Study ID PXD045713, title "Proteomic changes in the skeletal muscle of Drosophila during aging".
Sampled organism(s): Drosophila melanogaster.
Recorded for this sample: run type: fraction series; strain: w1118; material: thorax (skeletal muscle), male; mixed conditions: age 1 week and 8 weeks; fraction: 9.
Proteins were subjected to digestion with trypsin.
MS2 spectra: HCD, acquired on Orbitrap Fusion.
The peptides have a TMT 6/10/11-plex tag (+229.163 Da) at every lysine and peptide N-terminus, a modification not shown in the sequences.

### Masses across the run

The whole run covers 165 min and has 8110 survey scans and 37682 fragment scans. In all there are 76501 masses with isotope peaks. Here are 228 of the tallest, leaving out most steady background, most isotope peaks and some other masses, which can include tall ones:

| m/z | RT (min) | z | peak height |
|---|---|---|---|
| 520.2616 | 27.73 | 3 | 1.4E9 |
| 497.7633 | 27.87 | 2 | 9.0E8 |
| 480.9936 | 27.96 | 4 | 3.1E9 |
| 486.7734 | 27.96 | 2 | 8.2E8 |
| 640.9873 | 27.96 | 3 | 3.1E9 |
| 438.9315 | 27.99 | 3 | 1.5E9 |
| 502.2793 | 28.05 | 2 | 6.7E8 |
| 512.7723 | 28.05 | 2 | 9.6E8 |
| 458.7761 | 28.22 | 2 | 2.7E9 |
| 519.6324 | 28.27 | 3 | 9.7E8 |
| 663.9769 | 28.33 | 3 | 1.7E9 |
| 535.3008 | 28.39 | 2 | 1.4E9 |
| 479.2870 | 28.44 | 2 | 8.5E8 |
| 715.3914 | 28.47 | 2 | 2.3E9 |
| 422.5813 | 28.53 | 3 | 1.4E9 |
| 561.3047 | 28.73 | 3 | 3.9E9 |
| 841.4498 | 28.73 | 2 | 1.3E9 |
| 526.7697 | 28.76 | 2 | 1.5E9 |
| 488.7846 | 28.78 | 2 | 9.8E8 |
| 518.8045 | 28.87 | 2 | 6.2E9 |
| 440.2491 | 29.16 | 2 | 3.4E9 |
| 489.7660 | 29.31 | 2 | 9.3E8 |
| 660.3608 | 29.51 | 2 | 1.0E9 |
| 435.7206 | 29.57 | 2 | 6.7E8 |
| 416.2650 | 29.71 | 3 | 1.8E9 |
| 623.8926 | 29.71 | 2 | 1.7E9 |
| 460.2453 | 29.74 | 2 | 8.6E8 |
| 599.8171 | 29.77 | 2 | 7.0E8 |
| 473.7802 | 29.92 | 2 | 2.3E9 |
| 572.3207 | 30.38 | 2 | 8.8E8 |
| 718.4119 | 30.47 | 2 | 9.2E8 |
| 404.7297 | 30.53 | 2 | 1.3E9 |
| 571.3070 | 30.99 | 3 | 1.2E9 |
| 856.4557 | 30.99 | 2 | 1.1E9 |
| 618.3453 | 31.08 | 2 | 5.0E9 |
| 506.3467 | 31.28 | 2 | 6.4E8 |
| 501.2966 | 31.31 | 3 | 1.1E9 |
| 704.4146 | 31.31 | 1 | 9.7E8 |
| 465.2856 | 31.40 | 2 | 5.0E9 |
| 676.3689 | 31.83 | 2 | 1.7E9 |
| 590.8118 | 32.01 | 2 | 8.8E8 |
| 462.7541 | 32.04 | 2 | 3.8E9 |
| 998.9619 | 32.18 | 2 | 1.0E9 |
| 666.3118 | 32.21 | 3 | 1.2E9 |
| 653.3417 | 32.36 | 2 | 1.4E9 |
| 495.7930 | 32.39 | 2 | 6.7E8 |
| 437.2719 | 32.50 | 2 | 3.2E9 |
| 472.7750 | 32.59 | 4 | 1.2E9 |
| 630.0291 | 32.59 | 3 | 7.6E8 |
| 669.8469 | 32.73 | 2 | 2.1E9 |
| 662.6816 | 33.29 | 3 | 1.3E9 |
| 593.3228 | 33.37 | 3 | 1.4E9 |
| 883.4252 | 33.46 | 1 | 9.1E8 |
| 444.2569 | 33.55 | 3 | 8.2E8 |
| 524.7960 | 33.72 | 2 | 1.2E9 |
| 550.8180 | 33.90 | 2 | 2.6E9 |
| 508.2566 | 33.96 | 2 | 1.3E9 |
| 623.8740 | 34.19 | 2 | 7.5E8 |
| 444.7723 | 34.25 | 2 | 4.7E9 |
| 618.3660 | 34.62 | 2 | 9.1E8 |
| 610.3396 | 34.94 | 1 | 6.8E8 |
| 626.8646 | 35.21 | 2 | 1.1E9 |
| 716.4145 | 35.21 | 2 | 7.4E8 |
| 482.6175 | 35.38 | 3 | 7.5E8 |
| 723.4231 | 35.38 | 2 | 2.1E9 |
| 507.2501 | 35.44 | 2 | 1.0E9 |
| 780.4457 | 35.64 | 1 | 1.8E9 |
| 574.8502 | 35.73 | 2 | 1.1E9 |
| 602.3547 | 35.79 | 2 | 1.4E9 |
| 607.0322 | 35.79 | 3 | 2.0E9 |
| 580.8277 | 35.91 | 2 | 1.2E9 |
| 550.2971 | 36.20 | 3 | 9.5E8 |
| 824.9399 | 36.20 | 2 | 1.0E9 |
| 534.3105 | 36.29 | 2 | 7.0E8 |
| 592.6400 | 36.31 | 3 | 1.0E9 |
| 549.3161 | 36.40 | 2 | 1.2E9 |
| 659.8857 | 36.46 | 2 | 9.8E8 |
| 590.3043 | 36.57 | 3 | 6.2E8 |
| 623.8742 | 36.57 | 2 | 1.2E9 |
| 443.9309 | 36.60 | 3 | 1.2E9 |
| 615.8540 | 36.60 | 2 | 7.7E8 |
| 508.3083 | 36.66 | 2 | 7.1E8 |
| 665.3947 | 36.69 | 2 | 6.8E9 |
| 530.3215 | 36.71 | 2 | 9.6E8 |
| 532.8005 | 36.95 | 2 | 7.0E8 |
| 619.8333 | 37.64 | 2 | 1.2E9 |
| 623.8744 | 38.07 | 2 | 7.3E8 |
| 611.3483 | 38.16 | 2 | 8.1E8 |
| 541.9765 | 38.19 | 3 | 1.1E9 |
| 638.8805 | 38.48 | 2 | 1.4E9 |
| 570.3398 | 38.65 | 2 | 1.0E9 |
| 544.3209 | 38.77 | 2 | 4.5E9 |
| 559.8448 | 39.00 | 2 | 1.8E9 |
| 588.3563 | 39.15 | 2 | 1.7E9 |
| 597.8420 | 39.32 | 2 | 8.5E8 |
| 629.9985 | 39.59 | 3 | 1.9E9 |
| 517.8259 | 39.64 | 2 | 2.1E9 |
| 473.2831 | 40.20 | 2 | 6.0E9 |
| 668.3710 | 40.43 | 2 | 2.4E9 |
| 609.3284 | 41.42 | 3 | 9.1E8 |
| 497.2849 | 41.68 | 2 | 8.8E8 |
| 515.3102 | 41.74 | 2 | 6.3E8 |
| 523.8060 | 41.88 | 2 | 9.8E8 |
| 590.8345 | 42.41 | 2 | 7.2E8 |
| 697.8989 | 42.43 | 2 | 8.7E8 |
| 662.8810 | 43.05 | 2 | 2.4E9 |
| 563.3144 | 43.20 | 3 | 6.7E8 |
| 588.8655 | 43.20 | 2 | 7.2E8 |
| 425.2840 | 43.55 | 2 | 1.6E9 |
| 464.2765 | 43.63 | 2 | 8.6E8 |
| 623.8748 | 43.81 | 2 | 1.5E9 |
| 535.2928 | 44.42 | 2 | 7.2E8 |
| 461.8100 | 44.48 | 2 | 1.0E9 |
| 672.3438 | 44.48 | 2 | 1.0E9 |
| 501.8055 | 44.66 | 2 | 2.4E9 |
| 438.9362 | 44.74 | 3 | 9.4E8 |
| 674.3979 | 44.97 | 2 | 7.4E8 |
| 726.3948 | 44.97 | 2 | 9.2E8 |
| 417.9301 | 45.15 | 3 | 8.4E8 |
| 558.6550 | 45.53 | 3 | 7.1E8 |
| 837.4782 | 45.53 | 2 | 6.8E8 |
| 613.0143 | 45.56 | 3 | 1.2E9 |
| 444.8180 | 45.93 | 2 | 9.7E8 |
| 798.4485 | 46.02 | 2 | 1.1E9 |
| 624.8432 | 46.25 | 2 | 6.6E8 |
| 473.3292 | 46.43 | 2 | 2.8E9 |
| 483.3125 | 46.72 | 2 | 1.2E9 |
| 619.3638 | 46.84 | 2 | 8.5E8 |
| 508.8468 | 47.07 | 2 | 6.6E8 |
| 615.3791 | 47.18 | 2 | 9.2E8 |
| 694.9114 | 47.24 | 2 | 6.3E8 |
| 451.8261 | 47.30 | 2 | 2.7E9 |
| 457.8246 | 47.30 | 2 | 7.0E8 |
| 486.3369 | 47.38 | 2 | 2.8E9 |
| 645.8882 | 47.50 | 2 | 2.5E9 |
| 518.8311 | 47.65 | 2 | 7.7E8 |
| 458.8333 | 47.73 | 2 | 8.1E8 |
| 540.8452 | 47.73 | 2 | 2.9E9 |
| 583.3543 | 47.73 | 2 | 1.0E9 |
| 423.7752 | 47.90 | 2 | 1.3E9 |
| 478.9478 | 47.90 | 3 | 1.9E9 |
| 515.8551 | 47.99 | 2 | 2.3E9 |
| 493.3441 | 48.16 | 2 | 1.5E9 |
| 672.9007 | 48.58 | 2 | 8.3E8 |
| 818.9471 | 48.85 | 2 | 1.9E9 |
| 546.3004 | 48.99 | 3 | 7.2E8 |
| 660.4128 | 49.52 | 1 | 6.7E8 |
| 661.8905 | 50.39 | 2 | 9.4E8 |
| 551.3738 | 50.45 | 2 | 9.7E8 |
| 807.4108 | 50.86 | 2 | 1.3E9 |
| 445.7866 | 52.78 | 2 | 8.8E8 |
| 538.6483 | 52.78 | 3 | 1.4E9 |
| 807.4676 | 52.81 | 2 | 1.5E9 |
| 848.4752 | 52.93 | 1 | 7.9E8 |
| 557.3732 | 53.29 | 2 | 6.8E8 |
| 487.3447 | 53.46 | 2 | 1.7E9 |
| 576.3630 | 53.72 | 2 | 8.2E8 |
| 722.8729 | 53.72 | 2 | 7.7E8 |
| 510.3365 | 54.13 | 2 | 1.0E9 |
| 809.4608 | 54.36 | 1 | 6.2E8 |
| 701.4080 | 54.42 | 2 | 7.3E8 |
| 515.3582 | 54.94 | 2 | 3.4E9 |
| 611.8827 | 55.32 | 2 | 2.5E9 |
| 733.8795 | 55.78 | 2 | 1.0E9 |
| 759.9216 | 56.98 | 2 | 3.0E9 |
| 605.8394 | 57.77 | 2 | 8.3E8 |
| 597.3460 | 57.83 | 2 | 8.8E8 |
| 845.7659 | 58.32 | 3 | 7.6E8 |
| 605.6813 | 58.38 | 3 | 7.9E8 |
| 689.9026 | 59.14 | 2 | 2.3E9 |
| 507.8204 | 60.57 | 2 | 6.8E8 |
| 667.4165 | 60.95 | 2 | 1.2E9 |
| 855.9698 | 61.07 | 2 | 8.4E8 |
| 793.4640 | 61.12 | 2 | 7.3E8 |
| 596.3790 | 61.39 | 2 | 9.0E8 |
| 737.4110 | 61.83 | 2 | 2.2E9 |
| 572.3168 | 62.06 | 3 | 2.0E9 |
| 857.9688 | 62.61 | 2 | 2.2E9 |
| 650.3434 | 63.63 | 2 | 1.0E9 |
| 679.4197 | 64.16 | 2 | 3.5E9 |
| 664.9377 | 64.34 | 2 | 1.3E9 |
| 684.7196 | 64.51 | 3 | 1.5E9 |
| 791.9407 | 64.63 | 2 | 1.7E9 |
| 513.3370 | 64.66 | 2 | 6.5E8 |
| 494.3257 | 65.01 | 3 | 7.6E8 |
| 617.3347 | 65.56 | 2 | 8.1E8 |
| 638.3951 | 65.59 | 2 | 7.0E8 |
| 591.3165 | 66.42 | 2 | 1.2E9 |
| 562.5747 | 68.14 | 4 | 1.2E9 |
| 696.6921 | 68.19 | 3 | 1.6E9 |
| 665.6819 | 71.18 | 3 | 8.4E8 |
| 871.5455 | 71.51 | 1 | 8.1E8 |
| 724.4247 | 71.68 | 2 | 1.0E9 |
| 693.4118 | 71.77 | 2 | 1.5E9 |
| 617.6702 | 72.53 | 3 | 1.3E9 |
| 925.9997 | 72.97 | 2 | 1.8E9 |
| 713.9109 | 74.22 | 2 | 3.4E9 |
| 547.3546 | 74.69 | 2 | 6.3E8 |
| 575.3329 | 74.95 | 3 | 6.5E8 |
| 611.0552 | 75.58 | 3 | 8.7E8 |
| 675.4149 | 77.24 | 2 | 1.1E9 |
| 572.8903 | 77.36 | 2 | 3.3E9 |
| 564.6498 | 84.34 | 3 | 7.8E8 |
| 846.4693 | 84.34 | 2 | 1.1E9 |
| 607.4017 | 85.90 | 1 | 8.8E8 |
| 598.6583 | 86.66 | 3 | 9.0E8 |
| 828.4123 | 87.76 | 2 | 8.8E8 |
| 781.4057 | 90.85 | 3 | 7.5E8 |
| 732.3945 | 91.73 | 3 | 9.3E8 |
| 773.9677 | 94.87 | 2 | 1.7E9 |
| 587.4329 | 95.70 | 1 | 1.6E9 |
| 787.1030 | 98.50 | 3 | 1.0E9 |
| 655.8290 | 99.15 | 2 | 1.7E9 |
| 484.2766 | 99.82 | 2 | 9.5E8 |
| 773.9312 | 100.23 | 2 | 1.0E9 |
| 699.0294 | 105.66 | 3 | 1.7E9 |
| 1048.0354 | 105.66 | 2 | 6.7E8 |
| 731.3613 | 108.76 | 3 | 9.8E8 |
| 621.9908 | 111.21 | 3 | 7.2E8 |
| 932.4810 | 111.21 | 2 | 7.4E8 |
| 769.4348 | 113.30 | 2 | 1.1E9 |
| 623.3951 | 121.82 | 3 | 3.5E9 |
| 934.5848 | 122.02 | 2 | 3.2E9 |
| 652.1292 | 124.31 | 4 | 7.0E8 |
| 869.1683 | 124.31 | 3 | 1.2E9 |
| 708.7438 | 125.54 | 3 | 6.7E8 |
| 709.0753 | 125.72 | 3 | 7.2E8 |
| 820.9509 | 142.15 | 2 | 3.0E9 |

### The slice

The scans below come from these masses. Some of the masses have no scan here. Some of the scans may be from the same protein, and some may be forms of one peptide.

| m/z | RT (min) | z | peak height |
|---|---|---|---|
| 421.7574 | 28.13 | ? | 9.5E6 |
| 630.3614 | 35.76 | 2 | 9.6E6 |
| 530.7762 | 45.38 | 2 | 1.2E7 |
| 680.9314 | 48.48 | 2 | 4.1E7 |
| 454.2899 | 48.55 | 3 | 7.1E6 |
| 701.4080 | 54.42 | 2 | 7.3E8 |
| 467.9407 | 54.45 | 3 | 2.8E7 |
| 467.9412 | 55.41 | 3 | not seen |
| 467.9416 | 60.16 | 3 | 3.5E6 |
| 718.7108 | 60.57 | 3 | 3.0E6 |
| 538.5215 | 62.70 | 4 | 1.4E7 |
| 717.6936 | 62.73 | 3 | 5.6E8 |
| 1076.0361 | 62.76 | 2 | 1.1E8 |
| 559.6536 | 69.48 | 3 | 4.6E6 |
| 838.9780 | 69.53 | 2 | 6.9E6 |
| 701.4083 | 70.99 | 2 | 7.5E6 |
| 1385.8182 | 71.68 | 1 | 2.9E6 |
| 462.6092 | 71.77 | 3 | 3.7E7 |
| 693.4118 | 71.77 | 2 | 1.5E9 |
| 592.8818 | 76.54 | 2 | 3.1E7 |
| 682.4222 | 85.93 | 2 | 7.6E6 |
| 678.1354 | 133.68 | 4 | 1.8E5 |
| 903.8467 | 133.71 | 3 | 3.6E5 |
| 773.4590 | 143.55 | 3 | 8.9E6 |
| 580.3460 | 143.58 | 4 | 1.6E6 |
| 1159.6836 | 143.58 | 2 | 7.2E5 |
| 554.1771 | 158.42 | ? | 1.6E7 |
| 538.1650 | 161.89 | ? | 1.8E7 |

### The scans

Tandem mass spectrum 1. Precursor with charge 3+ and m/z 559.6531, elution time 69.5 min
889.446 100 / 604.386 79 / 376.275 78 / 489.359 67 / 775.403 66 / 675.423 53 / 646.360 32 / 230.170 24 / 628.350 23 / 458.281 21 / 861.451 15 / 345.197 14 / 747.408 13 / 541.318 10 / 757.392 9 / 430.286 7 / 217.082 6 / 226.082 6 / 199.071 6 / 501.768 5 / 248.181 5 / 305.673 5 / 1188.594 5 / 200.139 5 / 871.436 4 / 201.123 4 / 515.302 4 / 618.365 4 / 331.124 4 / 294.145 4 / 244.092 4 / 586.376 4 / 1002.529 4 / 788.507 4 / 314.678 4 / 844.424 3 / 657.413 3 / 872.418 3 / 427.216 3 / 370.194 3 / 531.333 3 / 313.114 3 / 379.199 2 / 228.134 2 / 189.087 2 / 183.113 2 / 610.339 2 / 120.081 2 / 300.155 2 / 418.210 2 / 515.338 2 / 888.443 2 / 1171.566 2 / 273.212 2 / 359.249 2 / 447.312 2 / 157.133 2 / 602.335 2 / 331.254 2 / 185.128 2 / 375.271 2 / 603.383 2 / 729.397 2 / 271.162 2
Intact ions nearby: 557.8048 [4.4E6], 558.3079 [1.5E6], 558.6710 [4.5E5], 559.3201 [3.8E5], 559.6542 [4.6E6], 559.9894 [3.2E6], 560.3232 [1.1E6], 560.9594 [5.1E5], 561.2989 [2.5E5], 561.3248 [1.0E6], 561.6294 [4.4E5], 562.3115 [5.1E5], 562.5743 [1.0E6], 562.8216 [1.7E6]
Annotated peaks: 376.275 y1 +K, 489.359 y2 +I, 604.386 y3 +D, 675.423 y4 +A, 788.507 y5 +L, 610.339 y9²⁺, 345.197 b1 +D, 458.281 b2 +I, 646.360 b4 +TS, 775.403 b5 +E, 889.446 b6 +N, 1002.529 b7 +L, 1188.594 b9 +AD, 359.249 y1-NH3, 586.376 y3-H2O, 657.413 y4-H2O, 541.318 b3-H2O, 628.350 b4-H2O, 757.392 b5-H2O, 871.436 b6-H2O, 872.418 b6-NH3, 1171.566 b9-NH3, 430.286 a2, 531.333 a3, 618.365 a4, 747.408 a5, 861.451 a6, 157.133 LA-CO internal, 185.128 LA internal, 189.087 TS internal, 199.071 SE-H2O internal, 200.139 NL-CO internal, 217.082 SE internal, 226.082 EN-H2O internal, 228.134 NL internal, 244.092 EN internal, 300.155 LAD internal, 313.114 SEN-H2O internal, 331.124 SEN internal, 230.170 cleaved tag
Best hit: DITSENLADIK
Chance of being right: 0.99

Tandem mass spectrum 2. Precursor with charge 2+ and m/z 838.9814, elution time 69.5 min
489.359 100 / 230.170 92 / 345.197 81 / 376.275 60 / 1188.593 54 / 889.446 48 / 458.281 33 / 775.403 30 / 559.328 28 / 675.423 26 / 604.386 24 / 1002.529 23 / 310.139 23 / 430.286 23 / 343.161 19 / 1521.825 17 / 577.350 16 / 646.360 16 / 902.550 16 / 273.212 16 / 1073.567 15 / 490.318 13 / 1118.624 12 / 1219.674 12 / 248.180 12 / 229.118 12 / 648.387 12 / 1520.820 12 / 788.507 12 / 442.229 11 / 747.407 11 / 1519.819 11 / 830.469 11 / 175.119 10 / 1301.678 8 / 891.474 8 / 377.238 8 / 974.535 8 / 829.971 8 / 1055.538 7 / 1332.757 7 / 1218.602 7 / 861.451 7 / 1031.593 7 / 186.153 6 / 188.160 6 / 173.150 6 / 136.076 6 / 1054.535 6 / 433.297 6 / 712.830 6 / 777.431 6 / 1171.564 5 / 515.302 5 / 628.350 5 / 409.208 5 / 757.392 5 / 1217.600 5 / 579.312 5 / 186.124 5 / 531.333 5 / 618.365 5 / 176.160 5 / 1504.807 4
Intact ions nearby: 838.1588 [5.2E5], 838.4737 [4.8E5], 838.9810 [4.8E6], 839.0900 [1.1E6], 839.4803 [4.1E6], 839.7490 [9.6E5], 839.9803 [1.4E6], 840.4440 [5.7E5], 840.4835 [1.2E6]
The same neutral mass as scan 1, at another charge and at about the same time. The peaks in common include scan 1's b6, b7, b9, y1, y2, y3, y4 and y5.
Annotated peaks: 376.275 y1 +K, 489.359 y2 +I, 604.386 y3 +D, 675.423 y4 +A, 788.507 y5 +L, 902.550 y6 +N, 1031.593 y7 +E, 1118.624 y8 +S, 1219.674 y9 +T, 1332.757 y10 +I, 345.197 b1 +D, 458.281 b2 +I, 559.328 b3 +T, 646.360 b4 +S, 775.403 b5 +E, 889.446 b6 +N, 1002.529 b7 +L, 1073.567 b8 +A, 1188.593 b9 +D, 1301.678 b10 +I, 628.350 b4-H2O, 757.392 b5-H2O, 1171.564 b9-NH3, 430.286 a2, 531.333 a3, 618.365 a4, 747.407 a5, 861.451 a6, 974.535 a7, 829.971 p-H2O²⁺, 830.469 p-NH3²⁺, 229.118 DI internal, 230.170 cleaved tag
Best hit: DITSENLADIK
Chance of being right: 0.99

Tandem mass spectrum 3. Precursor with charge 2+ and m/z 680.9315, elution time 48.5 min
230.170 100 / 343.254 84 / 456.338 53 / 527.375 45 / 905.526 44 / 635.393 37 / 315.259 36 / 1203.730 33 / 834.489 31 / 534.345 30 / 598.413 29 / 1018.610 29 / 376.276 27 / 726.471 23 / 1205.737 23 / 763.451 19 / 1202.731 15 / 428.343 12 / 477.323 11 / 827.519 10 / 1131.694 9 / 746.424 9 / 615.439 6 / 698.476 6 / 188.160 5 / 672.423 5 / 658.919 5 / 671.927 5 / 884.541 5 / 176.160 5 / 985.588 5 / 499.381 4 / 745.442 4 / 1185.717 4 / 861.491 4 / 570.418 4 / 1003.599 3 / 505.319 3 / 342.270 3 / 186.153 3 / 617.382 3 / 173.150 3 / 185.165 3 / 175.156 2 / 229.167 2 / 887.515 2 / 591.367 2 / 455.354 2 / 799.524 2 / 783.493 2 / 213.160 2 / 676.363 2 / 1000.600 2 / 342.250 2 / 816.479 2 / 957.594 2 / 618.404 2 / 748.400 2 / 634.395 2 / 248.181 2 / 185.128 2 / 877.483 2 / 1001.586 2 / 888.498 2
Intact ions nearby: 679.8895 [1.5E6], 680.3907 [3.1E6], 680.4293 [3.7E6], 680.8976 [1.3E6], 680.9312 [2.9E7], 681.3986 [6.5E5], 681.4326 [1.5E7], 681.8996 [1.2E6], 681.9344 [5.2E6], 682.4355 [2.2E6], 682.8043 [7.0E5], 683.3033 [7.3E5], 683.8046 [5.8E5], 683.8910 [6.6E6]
Annotated peaks: 376.276 y1 +K, 477.323 y2 +T, 534.345 y3 +G, 635.393 y4 +T, 763.451 y5 +Q, 834.489 y6 +A, 905.526 y7 +A, 1018.610 y8 +I, 343.254 b1 +L, 456.338 b2 +I, 527.375 b3 +A, 598.413 b4 +A, 726.471 b5 +Q, 827.519 b6 +T, 884.541 b7 +G, 985.588 b8 +T, 617.382 y4-H2O, 745.442 y5-H2O, 746.424 y5-NH3, 816.479 y6-H2O, 887.515 y7-H2O, 888.498 y7-NH3, 1000.600 y8-H2O, 1001.586 y8-NH3, 315.259 a1, 428.343 a2, 499.381 a3, 570.418 a4, 698.476 a5, 799.524 a6, 957.594 a8, 671.927 p-H2O²⁺, 672.423 p-NH3²⁺, 185.128 IA internal, 230.170 cleaved tag
Best hit: LIAAQTGTK
Chance of being right: 0.99

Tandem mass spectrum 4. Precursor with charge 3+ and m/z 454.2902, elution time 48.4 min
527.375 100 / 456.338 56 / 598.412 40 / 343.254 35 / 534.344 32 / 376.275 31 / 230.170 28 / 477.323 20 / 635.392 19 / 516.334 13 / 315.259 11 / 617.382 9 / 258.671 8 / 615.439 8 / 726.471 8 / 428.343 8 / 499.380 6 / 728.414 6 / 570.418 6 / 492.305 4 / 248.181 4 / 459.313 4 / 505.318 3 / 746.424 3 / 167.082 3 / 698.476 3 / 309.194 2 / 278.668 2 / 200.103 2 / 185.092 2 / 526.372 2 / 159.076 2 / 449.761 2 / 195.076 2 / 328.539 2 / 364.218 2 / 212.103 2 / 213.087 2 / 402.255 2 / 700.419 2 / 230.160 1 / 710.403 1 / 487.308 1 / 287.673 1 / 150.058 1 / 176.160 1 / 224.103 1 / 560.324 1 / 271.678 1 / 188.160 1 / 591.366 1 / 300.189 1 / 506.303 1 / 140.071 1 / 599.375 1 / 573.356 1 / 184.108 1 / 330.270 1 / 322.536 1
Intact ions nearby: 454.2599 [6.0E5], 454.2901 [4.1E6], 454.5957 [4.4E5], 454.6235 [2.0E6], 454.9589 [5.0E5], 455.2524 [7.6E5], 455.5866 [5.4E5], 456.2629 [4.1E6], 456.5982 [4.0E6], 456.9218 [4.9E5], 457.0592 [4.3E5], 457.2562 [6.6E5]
The same neutral mass as scan 3, in a different charge state and at about the same time. Shared peaks include scan 3's b2, b3, b4, b5, y1, y2, y3 and y4.
Annotated peaks: 376.275 y1 +K, 477.323 y2 +T, 534.344 y3 +G, 635.392 y4 +T, 343.254 b1 +L, 456.338 b2 +I, 527.375 b3 +A, 598.412 b4 +A, 726.471 b5 +Q, 459.313 y2-H2O, 230.160 y2-H2O²⁺, 516.334 y3-H2O, 258.671 y3-H2O²⁺, 617.382 y4-H2O, 309.194 y4-H2O²⁺, 746.424 y5-NH3, 315.259 a1, 428.343 a2, 499.380 a3, 570.418 a4, 698.476 a5, 159.076 TG internal, 200.103 AQ internal, 230.170 cleaved tag
Best hit: LIAAQTGTK
Chance of being right: 0.99

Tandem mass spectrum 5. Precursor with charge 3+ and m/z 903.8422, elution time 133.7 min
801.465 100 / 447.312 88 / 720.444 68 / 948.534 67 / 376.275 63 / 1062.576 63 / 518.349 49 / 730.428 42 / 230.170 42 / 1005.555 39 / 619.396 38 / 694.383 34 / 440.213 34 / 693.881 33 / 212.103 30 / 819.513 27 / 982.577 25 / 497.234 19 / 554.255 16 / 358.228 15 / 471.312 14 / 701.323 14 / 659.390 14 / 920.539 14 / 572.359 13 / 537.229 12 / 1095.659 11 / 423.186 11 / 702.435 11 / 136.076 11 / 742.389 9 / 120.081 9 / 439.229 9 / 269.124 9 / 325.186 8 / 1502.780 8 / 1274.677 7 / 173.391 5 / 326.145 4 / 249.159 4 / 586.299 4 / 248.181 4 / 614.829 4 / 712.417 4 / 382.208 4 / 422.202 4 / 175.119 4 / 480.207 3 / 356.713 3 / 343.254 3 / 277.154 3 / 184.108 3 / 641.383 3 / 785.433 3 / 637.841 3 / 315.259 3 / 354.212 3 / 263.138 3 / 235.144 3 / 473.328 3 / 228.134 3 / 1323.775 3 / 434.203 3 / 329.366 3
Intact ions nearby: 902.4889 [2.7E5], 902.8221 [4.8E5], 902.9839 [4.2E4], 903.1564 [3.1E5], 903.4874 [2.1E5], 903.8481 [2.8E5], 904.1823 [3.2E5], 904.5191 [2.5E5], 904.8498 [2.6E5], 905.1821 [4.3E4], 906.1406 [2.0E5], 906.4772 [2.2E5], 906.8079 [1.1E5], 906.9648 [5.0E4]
Annotated peaks: 376.275 y1 +K, 447.312 y2 +A, 518.349 y3 +A, 619.396 y4 +T, 720.444 y5 +T, 819.513 y6 +V, 982.577 y7 +Y, 1095.659 y8 +L, 1323.775 y10 +DI, 358.228 b1 +Q, 471.312 b2 +I, 572.359 b3 +T, 659.390 b4 +S, 730.428 b5 +A, 801.465 b6 +A, 948.534 b7 +F, 1005.555 b8 +G, 1062.576 b9 +G, 702.435 y5-H2O, 641.383 b4-H2O, 712.417 b5-H2O, 920.539 a7, 184.108 PN-CO internal, 212.103 PN internal, 228.134 NL internal, 235.144 YV-CO internal, 249.159 LY-CO internal, 263.138 YV internal, 269.124 GPN internal, 277.154 LY internal, 325.186 PNL internal, 326.145 GGPN internal, 382.208 GPNL internal, 440.213 PNLD internal, 120.081 imm(F), 136.076 imm(Y), 230.170 cleaved tag
Best hit: QITSAAFGGPNLDILYVTTAAK
Chance of being right: 0.99

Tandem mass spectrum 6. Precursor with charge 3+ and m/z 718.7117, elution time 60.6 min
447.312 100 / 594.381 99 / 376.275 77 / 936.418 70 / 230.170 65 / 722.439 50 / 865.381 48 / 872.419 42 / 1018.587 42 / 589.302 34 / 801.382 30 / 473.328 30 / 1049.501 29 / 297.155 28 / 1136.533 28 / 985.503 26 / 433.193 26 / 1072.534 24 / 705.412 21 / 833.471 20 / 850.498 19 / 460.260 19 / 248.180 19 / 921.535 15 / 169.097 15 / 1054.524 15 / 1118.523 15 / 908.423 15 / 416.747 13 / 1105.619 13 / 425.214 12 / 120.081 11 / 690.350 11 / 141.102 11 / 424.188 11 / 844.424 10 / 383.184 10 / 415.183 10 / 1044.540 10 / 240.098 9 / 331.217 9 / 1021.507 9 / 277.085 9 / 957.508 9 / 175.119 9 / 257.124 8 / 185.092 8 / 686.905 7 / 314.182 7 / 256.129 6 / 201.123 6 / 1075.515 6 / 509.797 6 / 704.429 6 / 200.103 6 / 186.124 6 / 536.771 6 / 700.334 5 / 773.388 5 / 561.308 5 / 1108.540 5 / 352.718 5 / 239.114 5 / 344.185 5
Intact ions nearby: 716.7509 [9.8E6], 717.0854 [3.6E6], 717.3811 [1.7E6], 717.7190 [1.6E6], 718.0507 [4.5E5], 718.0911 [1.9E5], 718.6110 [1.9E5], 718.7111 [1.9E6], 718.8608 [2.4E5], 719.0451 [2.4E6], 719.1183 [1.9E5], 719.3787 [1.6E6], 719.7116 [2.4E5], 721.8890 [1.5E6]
Annotated peaks: 376.275 y1 +K, 447.312 y2 +A, 594.381 y3 +F, 722.439 y4 +Q, 850.498 y5 +Q, 921.535 y6 +A, 1018.587 y7 +P, 509.797 y7²⁺, 1105.619 y8 +S, 331.217 b1 +T, 460.260 b2 +E, 589.302 b3 +E, 865.381 b5 +EM(+15.99), 936.418 b6 +A, 1049.501 b7 +L, 1136.533 b8 +S, 704.429 y4-H2O, 705.412 y4-NH3, 833.471 y5-NH3, 700.334 b4-H2O, 801.382 b5-CH4SO, 872.419 b6-CH4SO, 985.503 b7-CH4SO, 1072.534 b8-CH4SO, 1118.523 b8-H2O, 561.308 a3, 908.423 a6, 1021.507 a7, 1108.540 a8, 141.102 PA-CO internal, 169.097 PA internal, 185.092 SP internal, 200.103 AQ internal, 201.123 LS internal, 256.129 SPA internal, 257.124 QQ internal, 277.085 EM(+15.99) internal, 297.155 PAQ internal, 425.214 PAQQ internal, 120.081 imm(F), 230.170 cleaved tag
Best hit: TEEEM(+15.99)ALSPAQQFAK
Chance of being right: 0.99

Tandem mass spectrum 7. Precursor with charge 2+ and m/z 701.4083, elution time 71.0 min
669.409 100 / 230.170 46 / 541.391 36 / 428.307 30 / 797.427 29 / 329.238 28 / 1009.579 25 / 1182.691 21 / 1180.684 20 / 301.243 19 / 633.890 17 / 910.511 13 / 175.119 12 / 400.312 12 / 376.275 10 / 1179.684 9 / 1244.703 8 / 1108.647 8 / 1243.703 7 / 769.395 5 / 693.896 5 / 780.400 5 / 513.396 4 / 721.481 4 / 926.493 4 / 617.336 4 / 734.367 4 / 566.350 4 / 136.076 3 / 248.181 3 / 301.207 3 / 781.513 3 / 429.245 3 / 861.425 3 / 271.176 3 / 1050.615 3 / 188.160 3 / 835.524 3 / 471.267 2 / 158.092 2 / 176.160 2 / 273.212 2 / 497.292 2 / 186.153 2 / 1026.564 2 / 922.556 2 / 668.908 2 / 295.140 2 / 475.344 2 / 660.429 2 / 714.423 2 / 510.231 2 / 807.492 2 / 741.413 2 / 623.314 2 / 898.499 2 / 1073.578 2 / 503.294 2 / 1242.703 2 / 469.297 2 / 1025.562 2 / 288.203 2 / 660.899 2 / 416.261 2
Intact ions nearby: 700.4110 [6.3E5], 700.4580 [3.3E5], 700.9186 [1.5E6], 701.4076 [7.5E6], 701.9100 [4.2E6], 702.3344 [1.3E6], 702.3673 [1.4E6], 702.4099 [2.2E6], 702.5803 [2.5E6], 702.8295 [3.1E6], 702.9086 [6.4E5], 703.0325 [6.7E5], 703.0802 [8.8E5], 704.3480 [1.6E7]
Annotated peaks: 175.119 y1 +R, 288.203 y2 +I, 416.261 y3 +Q, 503.294 y4 +S, 617.336 y5 +N, 861.425 y7 +PM(+15.99), 1073.578 y9 +VL, 329.238 b1 +V, 428.307 b2 +V, 541.391 b3 +L, 158.092 y1-NH3, 271.176 y2-NH3, 797.427 y7-CH4SO, 910.511 y8-CH4SO, 1009.579 y9-CH4SO, 721.481 b5-CH4SO, 835.524 b6-CH4SO, 922.556 b7-CH4SO, 1050.615 b8-CH4SO, 301.243 a1, 400.312 a2, 513.396 a3, 669.409 p-CH4SO²⁺, 230.170 cleaved tag
Best hit: VVLPM(+15.99)NSQIR
Chance of being right: 0.99

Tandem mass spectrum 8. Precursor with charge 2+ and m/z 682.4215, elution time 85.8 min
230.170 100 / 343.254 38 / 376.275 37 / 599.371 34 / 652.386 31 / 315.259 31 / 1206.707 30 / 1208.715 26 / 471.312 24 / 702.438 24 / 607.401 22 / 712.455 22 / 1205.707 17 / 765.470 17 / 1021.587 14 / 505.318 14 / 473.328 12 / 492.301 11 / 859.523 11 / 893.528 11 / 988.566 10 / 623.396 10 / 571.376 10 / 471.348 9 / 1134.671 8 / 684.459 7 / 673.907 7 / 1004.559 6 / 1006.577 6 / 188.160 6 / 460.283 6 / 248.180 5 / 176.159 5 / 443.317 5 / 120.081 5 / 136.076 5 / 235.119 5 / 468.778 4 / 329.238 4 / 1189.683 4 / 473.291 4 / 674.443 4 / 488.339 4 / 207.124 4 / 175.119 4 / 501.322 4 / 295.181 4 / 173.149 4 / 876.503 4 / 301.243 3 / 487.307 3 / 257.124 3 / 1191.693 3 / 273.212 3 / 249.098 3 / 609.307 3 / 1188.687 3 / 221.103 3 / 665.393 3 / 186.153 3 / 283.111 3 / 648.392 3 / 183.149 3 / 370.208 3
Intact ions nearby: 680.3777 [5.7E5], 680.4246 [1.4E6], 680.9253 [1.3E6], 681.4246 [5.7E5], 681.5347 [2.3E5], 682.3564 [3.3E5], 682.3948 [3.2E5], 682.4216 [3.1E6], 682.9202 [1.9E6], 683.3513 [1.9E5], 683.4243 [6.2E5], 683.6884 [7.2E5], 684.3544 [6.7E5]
Annotated peaks: 376.275 y1 +K, 505.318 y2 +E, 652.386 y3 +F, 765.470 y4 +I, 893.528 y5 +Q, 1021.587 y6 +Q, 343.254 b1 +L, 471.312 b2 +Q, 599.371 b3 +Q, 712.455 b4 +I, 859.523 b5 +F, 988.566 b6 +E, 487.307 y2-H2O, 876.503 y5-NH3, 1004.559 y6-NH3, 315.259 a1, 443.317 a2, 571.376 a3, 684.459 a4, 673.907 p-NH3²⁺, 257.124 QQ internal, 370.208 QQI internal, 120.081 imm(F), 230.170 cleaved tag
Best hit: LQQIFEK
Chance of being right: 0.99

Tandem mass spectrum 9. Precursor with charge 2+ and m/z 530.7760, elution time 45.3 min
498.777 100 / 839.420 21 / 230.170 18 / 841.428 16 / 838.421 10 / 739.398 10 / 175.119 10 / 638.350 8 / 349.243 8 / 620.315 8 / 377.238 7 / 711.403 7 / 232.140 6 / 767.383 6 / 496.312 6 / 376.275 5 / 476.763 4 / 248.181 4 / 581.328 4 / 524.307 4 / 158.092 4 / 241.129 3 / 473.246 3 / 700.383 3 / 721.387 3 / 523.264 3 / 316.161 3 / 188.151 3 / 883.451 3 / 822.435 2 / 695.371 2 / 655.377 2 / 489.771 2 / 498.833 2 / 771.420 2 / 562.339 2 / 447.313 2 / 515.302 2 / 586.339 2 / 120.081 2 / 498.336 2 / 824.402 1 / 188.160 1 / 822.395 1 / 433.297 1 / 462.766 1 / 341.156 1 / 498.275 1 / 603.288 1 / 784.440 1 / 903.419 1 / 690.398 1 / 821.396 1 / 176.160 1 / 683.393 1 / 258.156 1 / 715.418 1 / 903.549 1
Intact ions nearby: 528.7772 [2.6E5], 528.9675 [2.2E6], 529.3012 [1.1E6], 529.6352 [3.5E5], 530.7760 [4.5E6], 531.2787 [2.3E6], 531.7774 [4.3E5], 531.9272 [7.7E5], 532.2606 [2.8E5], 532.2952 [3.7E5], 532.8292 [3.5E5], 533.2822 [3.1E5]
Annotated peaks: 175.119 y1 +R, 377.238 b1 +F, 524.307 b2 +F, 581.328 b3 +G, 638.350 b4 +G, 739.398 b5 +T, 158.092 y1-NH3, 258.156 y2-CH4SO, 473.246 y5-CH4SO, 620.315 y6-CH4SO, 721.387 b5-H2O, 822.435 b6-CH4SO, 349.243 a1, 496.312 a2, 711.403 a5, 498.777 p-CH4SO²⁺, 120.081 imm(F), 230.170 cleaved tag
Best hit: FFGGTM(+15.99)R
Chance of being right: 0.98

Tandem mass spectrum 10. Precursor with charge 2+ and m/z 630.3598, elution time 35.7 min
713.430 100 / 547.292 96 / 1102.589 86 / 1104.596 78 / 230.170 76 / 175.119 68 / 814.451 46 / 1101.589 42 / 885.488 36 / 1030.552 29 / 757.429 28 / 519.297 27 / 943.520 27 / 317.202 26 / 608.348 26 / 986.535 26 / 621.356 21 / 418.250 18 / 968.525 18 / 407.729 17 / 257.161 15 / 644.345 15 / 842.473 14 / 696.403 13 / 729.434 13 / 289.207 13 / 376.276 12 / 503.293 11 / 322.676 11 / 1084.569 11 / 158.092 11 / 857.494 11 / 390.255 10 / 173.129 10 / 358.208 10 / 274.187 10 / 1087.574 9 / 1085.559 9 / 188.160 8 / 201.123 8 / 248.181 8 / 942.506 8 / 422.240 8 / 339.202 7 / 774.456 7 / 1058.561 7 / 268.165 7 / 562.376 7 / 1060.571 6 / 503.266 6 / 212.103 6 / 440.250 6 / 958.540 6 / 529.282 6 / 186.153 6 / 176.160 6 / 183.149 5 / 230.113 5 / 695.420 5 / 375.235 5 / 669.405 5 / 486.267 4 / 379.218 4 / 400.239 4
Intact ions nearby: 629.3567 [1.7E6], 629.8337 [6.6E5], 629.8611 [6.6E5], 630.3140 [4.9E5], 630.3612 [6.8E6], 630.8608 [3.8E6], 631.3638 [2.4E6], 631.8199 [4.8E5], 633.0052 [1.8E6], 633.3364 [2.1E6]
Annotated peaks: 175.119 y1 +R, 274.187 y2 +V, 375.235 y3 +T, 503.293 y5 +GA, 713.430 y7 +PL, 842.473 y8 +E, 943.520 y9 +T, 317.202 b1 +S, 418.250 b2 +T, 547.292 b3 +E, 644.345 b4 +P, 757.429 b5 +L, 814.451 b6 +G, 885.488 b7 +A, 986.535 b8 +T, 158.092 y1-NH3, 257.161 y2-NH3, 358.208 y3-NH3, 486.267 y5-NH3, 695.420 y7-H2O, 696.403 y7-NH3, 400.239 b2-H2O, 529.282 b3-H2O, 968.525 b8-H2O, 289.207 a1, 390.255 a2, 519.297 a3, 729.434 a5, 857.494 a7, 958.540 a8, 621.356 p-H2O²⁺, 173.129 TV-CO internal, 201.123 TV internal, 212.103 GAT-H2O internal, 230.113 GAT internal, 268.165 PLG internal, 339.202 PLGA internal, 440.250 PLGAT internal, 230.170 cleaved tag
Best hit: STEPLGATVR
Chance of being right: 0.99

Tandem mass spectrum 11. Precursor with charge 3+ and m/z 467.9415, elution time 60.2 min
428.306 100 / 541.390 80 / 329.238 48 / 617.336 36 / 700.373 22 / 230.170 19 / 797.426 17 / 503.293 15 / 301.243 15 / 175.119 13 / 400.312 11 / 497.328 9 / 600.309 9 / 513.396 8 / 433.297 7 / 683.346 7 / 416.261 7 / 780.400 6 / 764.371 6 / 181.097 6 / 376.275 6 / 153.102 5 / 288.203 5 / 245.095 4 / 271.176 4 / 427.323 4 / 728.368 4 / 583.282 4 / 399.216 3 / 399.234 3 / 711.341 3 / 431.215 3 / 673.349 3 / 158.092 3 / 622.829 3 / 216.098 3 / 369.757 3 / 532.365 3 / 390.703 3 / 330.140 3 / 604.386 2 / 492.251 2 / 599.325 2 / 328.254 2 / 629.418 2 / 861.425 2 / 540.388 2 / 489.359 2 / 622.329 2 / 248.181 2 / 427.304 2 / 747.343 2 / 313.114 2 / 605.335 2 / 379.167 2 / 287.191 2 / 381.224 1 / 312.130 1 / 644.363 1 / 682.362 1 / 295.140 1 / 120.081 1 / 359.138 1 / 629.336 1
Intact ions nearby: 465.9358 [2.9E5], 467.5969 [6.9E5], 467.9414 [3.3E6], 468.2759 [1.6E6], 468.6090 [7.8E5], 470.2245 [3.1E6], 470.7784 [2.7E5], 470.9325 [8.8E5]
Same neutral mass as scan 7, at another charge, but 11 min earlier. Shared peaks include scan 7's b2, b3, y1, y2, y3, y4, y5 and y7.
Annotated peaks: 175.119 y1 +R, 288.203 y2 +I, 416.261 y3 +Q, 503.293 y4 +S, 617.336 y5 +N, 764.371 y6 +M(+15.99), 861.425 y7 +P, 431.215 y7²⁺, 329.238 b1 +V, 428.306 b2 +V, 541.390 b3 +L, 158.092 y1-NH3, 271.176 y2-NH3, 399.234 y3-NH3, 599.325 y5-H2O, 600.309 y5-NH3, 700.373 y6-CH4SO, 747.343 y6-NH3, 797.426 y7-CH4SO, 399.216 y7-CH4SO²⁺, 301.243 a1, 400.312 a2, 513.396 a3, 216.098 SQ internal, 245.095 PM(+15.99) internal, 312.130 NSQ-H2O internal, 330.140 NSQ internal, 359.138 PM(+15.99)N internal, 230.170 cleaved tag
Best hit: VVLPM(+15.99)NSQIR
Chance of being right: 0.99

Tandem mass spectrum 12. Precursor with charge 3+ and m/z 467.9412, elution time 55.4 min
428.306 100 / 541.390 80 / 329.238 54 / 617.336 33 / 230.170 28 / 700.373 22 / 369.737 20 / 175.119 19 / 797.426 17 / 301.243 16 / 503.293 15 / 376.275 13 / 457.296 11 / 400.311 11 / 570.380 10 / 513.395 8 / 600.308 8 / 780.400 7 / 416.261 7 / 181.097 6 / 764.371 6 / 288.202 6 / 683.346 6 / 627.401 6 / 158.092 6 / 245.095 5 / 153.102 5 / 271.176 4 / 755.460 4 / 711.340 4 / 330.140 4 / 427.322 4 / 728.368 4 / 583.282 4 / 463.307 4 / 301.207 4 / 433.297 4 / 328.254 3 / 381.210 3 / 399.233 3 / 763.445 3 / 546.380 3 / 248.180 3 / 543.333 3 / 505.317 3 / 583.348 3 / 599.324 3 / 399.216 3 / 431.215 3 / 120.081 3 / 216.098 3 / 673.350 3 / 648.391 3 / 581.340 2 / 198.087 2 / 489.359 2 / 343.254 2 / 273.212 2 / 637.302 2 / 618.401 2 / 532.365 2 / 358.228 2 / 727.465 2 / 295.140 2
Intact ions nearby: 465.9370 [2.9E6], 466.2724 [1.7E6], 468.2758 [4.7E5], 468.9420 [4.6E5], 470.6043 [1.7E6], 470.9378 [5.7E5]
Same neutral mass as scan 7, at another charge, but 16 min earlier. The peaks in common include scan 7's b1, b2, b3, y1, y2, y3, y4 and y5.
Annotated peaks: 175.119 y1 +R, 288.202 y2 +I, 416.261 y3 +Q, 503.293 y4 +S, 617.336 y5 +N, 764.371 y6 +M(+15.99), 431.215 y7²⁺ +P, 329.238 b1 +V, 428.306 b2 +V, 541.390 b3 +L, 158.092 y1-NH3, 271.176 y2-NH3, 399.233 y3-NH3, 599.324 y5-H2O, 600.308 y5-NH3, 700.373 y6-CH4SO, 797.426 y7-CH4SO, 399.216 y7-CH4SO²⁺, 301.243 a1, 400.311 a2, 513.395 a3, 198.087 SQ-H2O internal, 216.098 SQ internal, 245.095 PM(+15.99) internal, 330.140 NSQ internal, 230.170 cleaved tag
Best hit: VVLPM(+15.99)NSQIR
Chance of being right: 0.99

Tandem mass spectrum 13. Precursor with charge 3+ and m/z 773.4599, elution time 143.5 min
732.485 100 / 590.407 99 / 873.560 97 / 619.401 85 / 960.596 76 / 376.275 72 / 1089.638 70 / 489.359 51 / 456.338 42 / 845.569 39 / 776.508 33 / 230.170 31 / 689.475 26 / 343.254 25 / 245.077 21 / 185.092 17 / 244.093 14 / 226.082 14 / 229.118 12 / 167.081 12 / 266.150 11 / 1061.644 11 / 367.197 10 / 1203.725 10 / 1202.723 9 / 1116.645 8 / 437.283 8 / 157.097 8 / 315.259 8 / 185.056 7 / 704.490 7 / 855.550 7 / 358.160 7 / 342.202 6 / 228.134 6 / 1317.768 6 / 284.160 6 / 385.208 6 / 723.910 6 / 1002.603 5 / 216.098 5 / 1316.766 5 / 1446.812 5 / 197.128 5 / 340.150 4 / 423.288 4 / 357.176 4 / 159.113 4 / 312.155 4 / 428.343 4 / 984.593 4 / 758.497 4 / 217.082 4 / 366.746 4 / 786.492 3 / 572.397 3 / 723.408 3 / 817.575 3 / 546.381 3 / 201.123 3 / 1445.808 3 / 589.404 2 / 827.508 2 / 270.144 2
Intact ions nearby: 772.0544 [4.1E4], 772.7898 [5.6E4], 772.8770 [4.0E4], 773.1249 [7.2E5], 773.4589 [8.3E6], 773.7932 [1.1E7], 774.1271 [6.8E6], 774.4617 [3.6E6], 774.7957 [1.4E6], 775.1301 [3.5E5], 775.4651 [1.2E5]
Annotated peaks: 376.275 y1 +K, 489.359 y2 +L, 590.407 y3 +T, 689.475 y4 +V, 776.508 y5 +S, 873.560 y6 +P, 437.283 y6²⁺, 1002.603 y7 +E, 1116.645 y8 +N, 343.254 b1 +L, 456.338 b2 +L, 619.401 b3 +Y, 732.485 b4 +L, 845.569 b5 +L, 960.596 b6 +D, 1089.638 b7 +E, 1202.723 b8 +I, 1316.766 b9 +N, 1445.808 b10 +E, 572.397 y3-H2O, 758.497 y5-H2O, 855.550 y6-H2O, 984.593 y7-H2O, 315.259 a1, 428.343 a2, 704.490 a4, 817.575 a5, 1061.644 a7, 157.097 PS-CO internal, 167.081 PS-H2O internal, 185.092 PS internal, 201.123 VT internal, 216.098 NE-CO internal, 217.082 DE-CO internal, 226.082 NE-H2O internal, 228.134 IN internal, 229.118 LD internal, 244.093 NE internal, 245.077 DE internal, 266.150 PSV-H2O internal, 284.160 PSV internal, 340.150 LDE-H2O internal, 342.202 LLD internal, 357.176 EIN internal, 358.160 LDE internal, 385.208 PSVT internal, 230.170 cleaved tag, 1203.725 b8+i, 1317.768 b9+i, 1446.812 b10+i
Best hit: LLYLLDEINEPSVTLK
Chance of being right: 0.99

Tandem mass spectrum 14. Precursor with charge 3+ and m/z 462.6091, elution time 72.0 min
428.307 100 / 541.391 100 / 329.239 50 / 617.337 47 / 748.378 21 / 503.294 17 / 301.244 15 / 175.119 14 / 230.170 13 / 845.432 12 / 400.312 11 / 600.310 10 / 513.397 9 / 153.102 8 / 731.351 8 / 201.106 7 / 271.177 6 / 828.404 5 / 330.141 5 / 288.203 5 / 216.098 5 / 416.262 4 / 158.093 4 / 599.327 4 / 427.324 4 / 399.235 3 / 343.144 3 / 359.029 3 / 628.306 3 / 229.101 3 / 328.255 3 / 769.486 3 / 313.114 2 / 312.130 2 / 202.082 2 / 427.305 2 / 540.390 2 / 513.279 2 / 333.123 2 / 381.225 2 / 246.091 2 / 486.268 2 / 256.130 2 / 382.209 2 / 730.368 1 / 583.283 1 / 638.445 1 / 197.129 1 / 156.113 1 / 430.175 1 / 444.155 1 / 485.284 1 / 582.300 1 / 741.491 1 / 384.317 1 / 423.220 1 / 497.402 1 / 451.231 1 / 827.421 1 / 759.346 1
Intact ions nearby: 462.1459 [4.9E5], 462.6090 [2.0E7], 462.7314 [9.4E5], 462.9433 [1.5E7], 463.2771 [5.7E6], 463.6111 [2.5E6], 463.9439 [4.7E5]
Compared with scan 12, this peptide measures about 16.00 Da lighter. Recurring here: scan 12's b1, b2, b3, y1, y2, y3, y4 and y5. Shifted by that mass, divided by the ion's charge: that scan's y6 to 748.378, y7²⁺ to 423.220.
Annotated peaks: 175.119 y1 +R, 288.203 y2 +I, 416.262 y3 +Q, 503.294 y4 +S, 617.337 y5 +N, 748.378 y6 +M, 845.432 y7 +P, 423.220 y7²⁺, 329.239 b1 +V, 428.307 b2 +V, 541.391 b3 +L, 638.445 b4 +P, 769.486 b5 +M, 158.093 y1-NH3, 271.177 y2-NH3, 399.235 y3-NH3, 485.284 y4-H2O, 486.268 y4-NH3, 599.327 y5-H2O, 600.310 y5-NH3, 730.368 y6-H2O, 731.351 y6-NH3, 827.421 y7-H2O, 828.404 y7-NH3, 301.244 a1, 400.312 a2, 513.397 a3, 741.491 a5, 201.106 PM-CO internal, 202.082 NS internal, 216.098 SQ internal, 229.101 PM internal, 246.091 MN internal, 312.130 NSQ-H2O internal, 330.141 NSQ internal, 333.123 MNS internal, 343.144 PMN internal, 430.175 PMNS internal, 230.170 cleaved tag
Best hit: VVLPMNSQIR
Chance of being right: 0.99

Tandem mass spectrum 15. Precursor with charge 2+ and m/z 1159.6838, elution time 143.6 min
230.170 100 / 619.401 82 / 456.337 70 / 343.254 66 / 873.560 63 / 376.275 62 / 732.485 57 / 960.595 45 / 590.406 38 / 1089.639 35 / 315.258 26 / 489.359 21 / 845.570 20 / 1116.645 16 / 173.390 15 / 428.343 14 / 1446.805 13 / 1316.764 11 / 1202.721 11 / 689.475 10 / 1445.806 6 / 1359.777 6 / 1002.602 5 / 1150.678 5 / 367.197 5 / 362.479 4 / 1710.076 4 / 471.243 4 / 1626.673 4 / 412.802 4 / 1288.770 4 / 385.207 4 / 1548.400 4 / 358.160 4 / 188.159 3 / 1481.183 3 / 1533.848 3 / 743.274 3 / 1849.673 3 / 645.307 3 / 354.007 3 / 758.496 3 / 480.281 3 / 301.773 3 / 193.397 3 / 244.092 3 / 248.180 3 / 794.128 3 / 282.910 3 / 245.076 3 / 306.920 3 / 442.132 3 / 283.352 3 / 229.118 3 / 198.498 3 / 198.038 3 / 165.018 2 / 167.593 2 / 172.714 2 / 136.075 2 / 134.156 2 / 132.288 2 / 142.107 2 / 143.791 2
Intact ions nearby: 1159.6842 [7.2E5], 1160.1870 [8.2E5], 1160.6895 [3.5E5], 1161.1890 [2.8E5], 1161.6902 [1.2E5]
The same neutral mass as scan 13, in a different charge state and at about the same time. The peaks in common include scan 13's b10, y1, y2, y3, y4, y6, y7 and y8.
Annotated peaks: 376.275 y1 +K, 489.359 y2 +L, 590.406 y3 +T, 689.475 y4 +V, 873.560 y6 +PS, 1002.602 y7 +E, 1116.645 y8 +N, 343.254 b1 +L, 456.337 b2 +L, 619.401 b3 +Y, 732.485 b4 +L, 845.570 b5 +L, 960.595 b6 +D, 1089.639 b7 +E, 1202.721 b8 +I, 1316.764 b9 +N, 1445.806 b10 +E, 758.496 y5-H2O, 315.258 a1, 428.343 a2, 1288.770 a9, 1150.678 p-H2O²⁺, 229.118 LD internal, 244.092 NE internal, 245.076 DE internal, 358.160 LDE internal, 385.207 PSVT internal, 471.243 LLDE internal, 136.075 imm(Y), 230.170 cleaved tag
Best hit: LLYLLDEINEPSVTLK
Chance of being right: 0.99

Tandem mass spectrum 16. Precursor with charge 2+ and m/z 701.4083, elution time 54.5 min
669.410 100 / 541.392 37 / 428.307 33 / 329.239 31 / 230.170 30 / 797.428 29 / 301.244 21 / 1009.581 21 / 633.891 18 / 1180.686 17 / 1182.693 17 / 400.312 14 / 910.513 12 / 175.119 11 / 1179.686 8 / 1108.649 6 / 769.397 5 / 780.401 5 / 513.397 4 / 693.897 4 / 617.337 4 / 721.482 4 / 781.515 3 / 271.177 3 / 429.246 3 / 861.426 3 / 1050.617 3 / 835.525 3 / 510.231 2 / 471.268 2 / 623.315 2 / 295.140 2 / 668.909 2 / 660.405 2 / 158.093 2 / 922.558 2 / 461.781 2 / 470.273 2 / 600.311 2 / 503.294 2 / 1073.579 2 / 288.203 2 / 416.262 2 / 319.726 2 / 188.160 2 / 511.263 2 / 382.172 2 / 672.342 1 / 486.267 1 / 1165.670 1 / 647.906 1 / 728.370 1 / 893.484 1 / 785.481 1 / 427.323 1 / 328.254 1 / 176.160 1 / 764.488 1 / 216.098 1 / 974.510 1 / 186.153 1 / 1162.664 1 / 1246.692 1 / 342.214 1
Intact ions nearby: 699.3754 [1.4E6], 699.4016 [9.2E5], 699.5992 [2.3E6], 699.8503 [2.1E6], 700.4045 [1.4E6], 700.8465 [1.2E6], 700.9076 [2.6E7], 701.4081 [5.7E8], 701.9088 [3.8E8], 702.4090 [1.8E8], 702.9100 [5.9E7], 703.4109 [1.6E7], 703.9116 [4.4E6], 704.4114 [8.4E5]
The same precursor as scan 7, but 17 min earlier. Recurring here: that scan's b3, y1, y2, y3, y4, y5, y7 and y9.
Annotated peaks: 175.119 y1 +R, 288.203 y2 +I, 416.262 y3 +Q, 503.294 y4 +S, 617.337 y5 +N, 861.426 y7 +PM(+15.99), 974.510 y8 +L, 1073.579 y9 +V, 329.239 b1 +V, 428.307 b2 +V, 541.392 b3 +L, 785.481 b5 +PM(+15.99), 158.093 y1-NH3, 271.177 y2-NH3, 486.267 y4-NH3, 600.311 y5-NH3, 797.428 y7-CH4SO, 910.513 y8-CH4SO, 1009.581 y9-CH4SO, 721.482 b5-CH4SO, 835.525 b6-CH4SO, 922.558 b7-CH4SO, 1050.617 b8-CH4SO, 301.244 a1, 400.312 a2, 513.397 a3, 669.410 p-CH4SO²⁺, 230.170 cleaved tag
Best hit: VVLPM(+15.99)NSQIR
Chance of being right: 0.99

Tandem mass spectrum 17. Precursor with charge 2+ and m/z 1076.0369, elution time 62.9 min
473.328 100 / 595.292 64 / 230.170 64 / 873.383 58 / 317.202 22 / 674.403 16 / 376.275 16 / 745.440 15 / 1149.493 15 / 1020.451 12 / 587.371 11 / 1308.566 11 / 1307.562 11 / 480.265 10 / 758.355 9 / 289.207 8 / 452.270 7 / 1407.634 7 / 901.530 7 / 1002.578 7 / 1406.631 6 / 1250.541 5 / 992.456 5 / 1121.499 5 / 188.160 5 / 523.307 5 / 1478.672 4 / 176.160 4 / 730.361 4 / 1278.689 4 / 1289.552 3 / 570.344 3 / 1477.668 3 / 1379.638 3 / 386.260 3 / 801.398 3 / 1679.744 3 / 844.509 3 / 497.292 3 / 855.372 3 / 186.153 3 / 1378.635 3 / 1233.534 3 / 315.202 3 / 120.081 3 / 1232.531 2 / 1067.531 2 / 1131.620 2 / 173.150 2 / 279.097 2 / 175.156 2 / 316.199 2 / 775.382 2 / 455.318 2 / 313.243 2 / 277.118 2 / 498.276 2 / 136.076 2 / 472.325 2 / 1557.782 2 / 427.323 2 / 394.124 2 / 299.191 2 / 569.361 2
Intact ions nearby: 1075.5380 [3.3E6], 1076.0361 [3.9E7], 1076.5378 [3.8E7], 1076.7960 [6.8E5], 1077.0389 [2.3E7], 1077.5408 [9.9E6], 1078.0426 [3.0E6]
Annotated peaks: 376.275 y1 +K, 473.328 y2 +P, 587.371 y3 +N, 674.403 y4 +S, 745.440 y5 +A, 844.509 y6 +V, 901.530 y7 +G, 1002.578 y8 +T, 1131.620 y9 +E, 1278.689 y10 +F, 317.202 b1 +S, 480.265 b2 +Y, 595.292 b3 +D, 758.355 b4 +Y, 873.383 b5 +D, 1020.451 b6 +F, 1149.493 b7 +E, 1250.541 b8 +T, 1307.562 b9 +G, 1406.631 b10 +V, 1477.668 b11 +A, 455.318 y2-H2O, 569.361 y3-H2O, 570.344 y3-NH3, 855.372 b5-H2O, 1232.531 b8-H2O, 1289.552 b9-H2O, 289.207 a1, 452.270 a2, 730.361 a4, 992.456 a6, 1121.499 a7, 1378.635 a10, 1067.531 p-NH3²⁺, 277.118 FE internal, 279.097 YD internal, 394.124 DYD internal, 120.081 imm(F), 136.076 imm(Y), 230.170 cleaved tag, 1233.534 b8-H2O+i, 1308.566 b9+i, 1379.638 a10+i, 1407.634 b10+i, 1478.672 b11+i
Best hit: SYDYDFETGVASNPK
Chance of being right: 0.99

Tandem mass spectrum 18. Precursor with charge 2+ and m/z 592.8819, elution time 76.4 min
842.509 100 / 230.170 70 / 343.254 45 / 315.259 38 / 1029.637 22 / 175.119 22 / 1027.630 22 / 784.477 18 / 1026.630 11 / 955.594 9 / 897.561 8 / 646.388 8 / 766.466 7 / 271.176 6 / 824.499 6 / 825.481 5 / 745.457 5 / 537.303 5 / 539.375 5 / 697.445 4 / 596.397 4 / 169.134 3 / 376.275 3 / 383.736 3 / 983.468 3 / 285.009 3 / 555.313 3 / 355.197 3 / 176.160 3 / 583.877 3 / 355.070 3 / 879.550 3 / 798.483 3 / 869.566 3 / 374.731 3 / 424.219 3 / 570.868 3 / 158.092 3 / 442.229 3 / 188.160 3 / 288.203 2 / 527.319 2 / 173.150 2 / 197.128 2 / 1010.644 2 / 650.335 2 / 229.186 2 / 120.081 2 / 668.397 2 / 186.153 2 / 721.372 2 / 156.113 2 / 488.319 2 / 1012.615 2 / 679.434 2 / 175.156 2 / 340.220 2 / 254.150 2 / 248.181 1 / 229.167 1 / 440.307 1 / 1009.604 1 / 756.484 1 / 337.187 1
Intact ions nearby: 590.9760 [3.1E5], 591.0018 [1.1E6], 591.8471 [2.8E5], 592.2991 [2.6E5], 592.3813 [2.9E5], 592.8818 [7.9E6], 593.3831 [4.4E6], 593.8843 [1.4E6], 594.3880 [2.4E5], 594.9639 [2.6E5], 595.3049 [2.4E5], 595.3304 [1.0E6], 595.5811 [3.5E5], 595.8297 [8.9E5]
Annotated peaks: 175.119 y1 +R, 288.203 y2 +I, 488.319 y4 +SI, 646.388 y6 +GT, 745.457 y7 +V, 842.509 y8 +P, 343.254 b1 +L, 440.307 b2 +P, 539.375 b3 +V, 596.397 b4 +G, 697.445 b5 +T, 784.477 b6 +S, 897.561 b7 +I, 1010.644 b8 +I, 158.092 y1-NH3, 271.176 y2-NH3, 824.499 y8-H2O, 825.481 y8-NH3, 679.434 b5-H2O, 766.466 b6-H2O, 879.550 b7-H2O, 315.259 a1, 756.484 a6, 869.566 a7, 583.877 p-H2O²⁺, 169.134 PV-CO internal, 197.128 PV internal, 254.150 PVG internal, 355.197 PVGT internal, 442.229 PVGTS internal, 555.313 PVGTSI internal, 230.170 cleaved tag
Best hit: LPVGTSIIR
Chance of being right: 0.99

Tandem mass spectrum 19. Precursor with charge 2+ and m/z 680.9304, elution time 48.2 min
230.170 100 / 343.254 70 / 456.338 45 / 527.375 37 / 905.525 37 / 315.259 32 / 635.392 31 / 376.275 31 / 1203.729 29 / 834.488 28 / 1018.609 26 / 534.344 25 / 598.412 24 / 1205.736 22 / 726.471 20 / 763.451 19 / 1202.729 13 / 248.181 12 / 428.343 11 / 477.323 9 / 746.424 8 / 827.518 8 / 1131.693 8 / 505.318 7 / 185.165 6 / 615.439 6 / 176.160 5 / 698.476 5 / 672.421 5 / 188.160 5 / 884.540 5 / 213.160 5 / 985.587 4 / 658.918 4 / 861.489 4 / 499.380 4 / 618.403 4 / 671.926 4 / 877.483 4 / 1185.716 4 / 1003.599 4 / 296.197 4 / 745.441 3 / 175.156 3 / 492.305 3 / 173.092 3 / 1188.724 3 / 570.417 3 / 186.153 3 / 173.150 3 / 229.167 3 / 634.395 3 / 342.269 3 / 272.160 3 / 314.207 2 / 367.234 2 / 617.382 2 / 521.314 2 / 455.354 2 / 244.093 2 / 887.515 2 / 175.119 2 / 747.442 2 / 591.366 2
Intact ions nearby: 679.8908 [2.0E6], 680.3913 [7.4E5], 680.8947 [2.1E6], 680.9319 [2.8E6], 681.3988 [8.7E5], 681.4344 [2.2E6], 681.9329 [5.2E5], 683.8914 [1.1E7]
The same precursor as scan 3 and at about the same time. The peaks in common include that scan's y1, y2, y3, y4, y5, y6, y7 and y8.
Annotated peaks: 376.275 y1 +K, 477.323 y2 +T, 534.344 y3 +G, 635.392 y4 +T, 763.451 y5 +Q, 834.488 y6 +A, 905.525 y7 +A, 1018.609 y8 +I, 343.254 b1 +L, 456.338 b2 +I, 527.375 b3 +A, 598.412 b4 +A, 726.471 b5 +Q, 827.518 b6 +T, 884.540 b7 +G, 985.587 b8 +T, 617.382 y4-H2O, 745.441 y5-H2O, 746.424 y5-NH3, 887.515 y7-H2O, 315.259 a1, 428.343 a2, 499.380 a3, 570.417 a4, 698.476 a5, 671.926 p-H2O²⁺, 672.421 p-NH3²⁺, 230.170 cleaved tag
Best hit: LIAAQTGTK
Chance of being right: 0.99

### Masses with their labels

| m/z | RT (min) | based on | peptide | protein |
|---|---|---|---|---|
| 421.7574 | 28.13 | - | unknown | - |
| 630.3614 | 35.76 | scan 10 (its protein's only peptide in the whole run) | STEPLGATVR | sdt (rests on one peptide) |
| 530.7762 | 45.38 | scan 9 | FFGGTM(+15.99)R | regucalcin-RD |
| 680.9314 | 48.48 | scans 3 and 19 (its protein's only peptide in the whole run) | LIAAQTGTK | ubl (rests on one peptide) |
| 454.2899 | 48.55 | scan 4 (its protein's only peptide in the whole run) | LIAAQTGTK | ubl (rests on one peptide) |
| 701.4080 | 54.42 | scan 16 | VVLPM(+15.99)NSQIR | mt:CoII |
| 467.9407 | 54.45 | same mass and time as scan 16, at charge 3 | VVLPM(+15.99)NSQIR | mt:CoII |
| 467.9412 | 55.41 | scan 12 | VVLPM(+15.99)NSQIR | mt:CoII |
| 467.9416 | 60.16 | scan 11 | VVLPM(+15.99)NSQIR | mt:CoII |
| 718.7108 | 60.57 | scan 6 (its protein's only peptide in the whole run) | TEEEM(+15.99)ALSPAQQFAK | LP07417p (Q9W5E7) (rests on one peptide) |
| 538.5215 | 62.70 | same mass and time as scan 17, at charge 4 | SYDYDFETGVASNPK | regucalcin-RD |
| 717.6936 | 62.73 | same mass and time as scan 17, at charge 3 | SYDYDFETGVASNPK | regucalcin-RD |
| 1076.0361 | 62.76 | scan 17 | SYDYDFETGVASNPK | regucalcin-RD |
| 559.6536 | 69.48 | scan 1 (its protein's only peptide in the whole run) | DITSENLADIK | ari-1 (rests on one peptide) |
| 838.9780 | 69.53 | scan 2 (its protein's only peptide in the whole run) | DITSENLADIK | ari-1 (rests on one peptide) |
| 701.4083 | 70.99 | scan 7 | VVLPM(+15.99)NSQIR | mt:CoII |
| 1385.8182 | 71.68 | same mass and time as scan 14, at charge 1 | VVLPMNSQIR | mt:CoII |
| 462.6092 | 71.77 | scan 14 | VVLPMNSQIR | mt:CoII |
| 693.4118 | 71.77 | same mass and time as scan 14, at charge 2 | VVLPMNSQIR | mt:CoII |
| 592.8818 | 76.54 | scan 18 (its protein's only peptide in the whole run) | LPVGTSIIR | Nrd1 (rests on one peptide) |
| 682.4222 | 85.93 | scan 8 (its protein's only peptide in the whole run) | LQQIFEK | Exo70 (rests on one peptide) |
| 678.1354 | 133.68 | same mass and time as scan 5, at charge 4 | QITSAAFGGPNLDILYVTTAAK | regucalcin-RD |
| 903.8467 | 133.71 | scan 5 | QITSAAFGGPNLDILYVTTAAK | regucalcin-RD |
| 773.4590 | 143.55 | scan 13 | LLYLLDEINEPSVTLK | mt:CoII |
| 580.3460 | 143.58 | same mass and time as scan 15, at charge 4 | LLYLLDEINEPSVTLK | mt:CoII |
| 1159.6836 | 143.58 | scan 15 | LLYLLDEINEPSVTLK | mt:CoII |
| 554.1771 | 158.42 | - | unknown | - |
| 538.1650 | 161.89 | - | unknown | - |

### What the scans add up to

- Scans 5, 9 and 17: 3 peptides of Regucalcin (regucalcin-RD, C6TP78). These scans cover residues 142-148, 204-218 and 275-296 of its 324 residues.
- Scans 7, 11, 12, 13, 14, 15 and 16: 2 peptides of Cytochrome c oxidase subunit 2 (mt:CoII, P00408). These scans cover residues 83-98 and 142-151 of its 228 residues.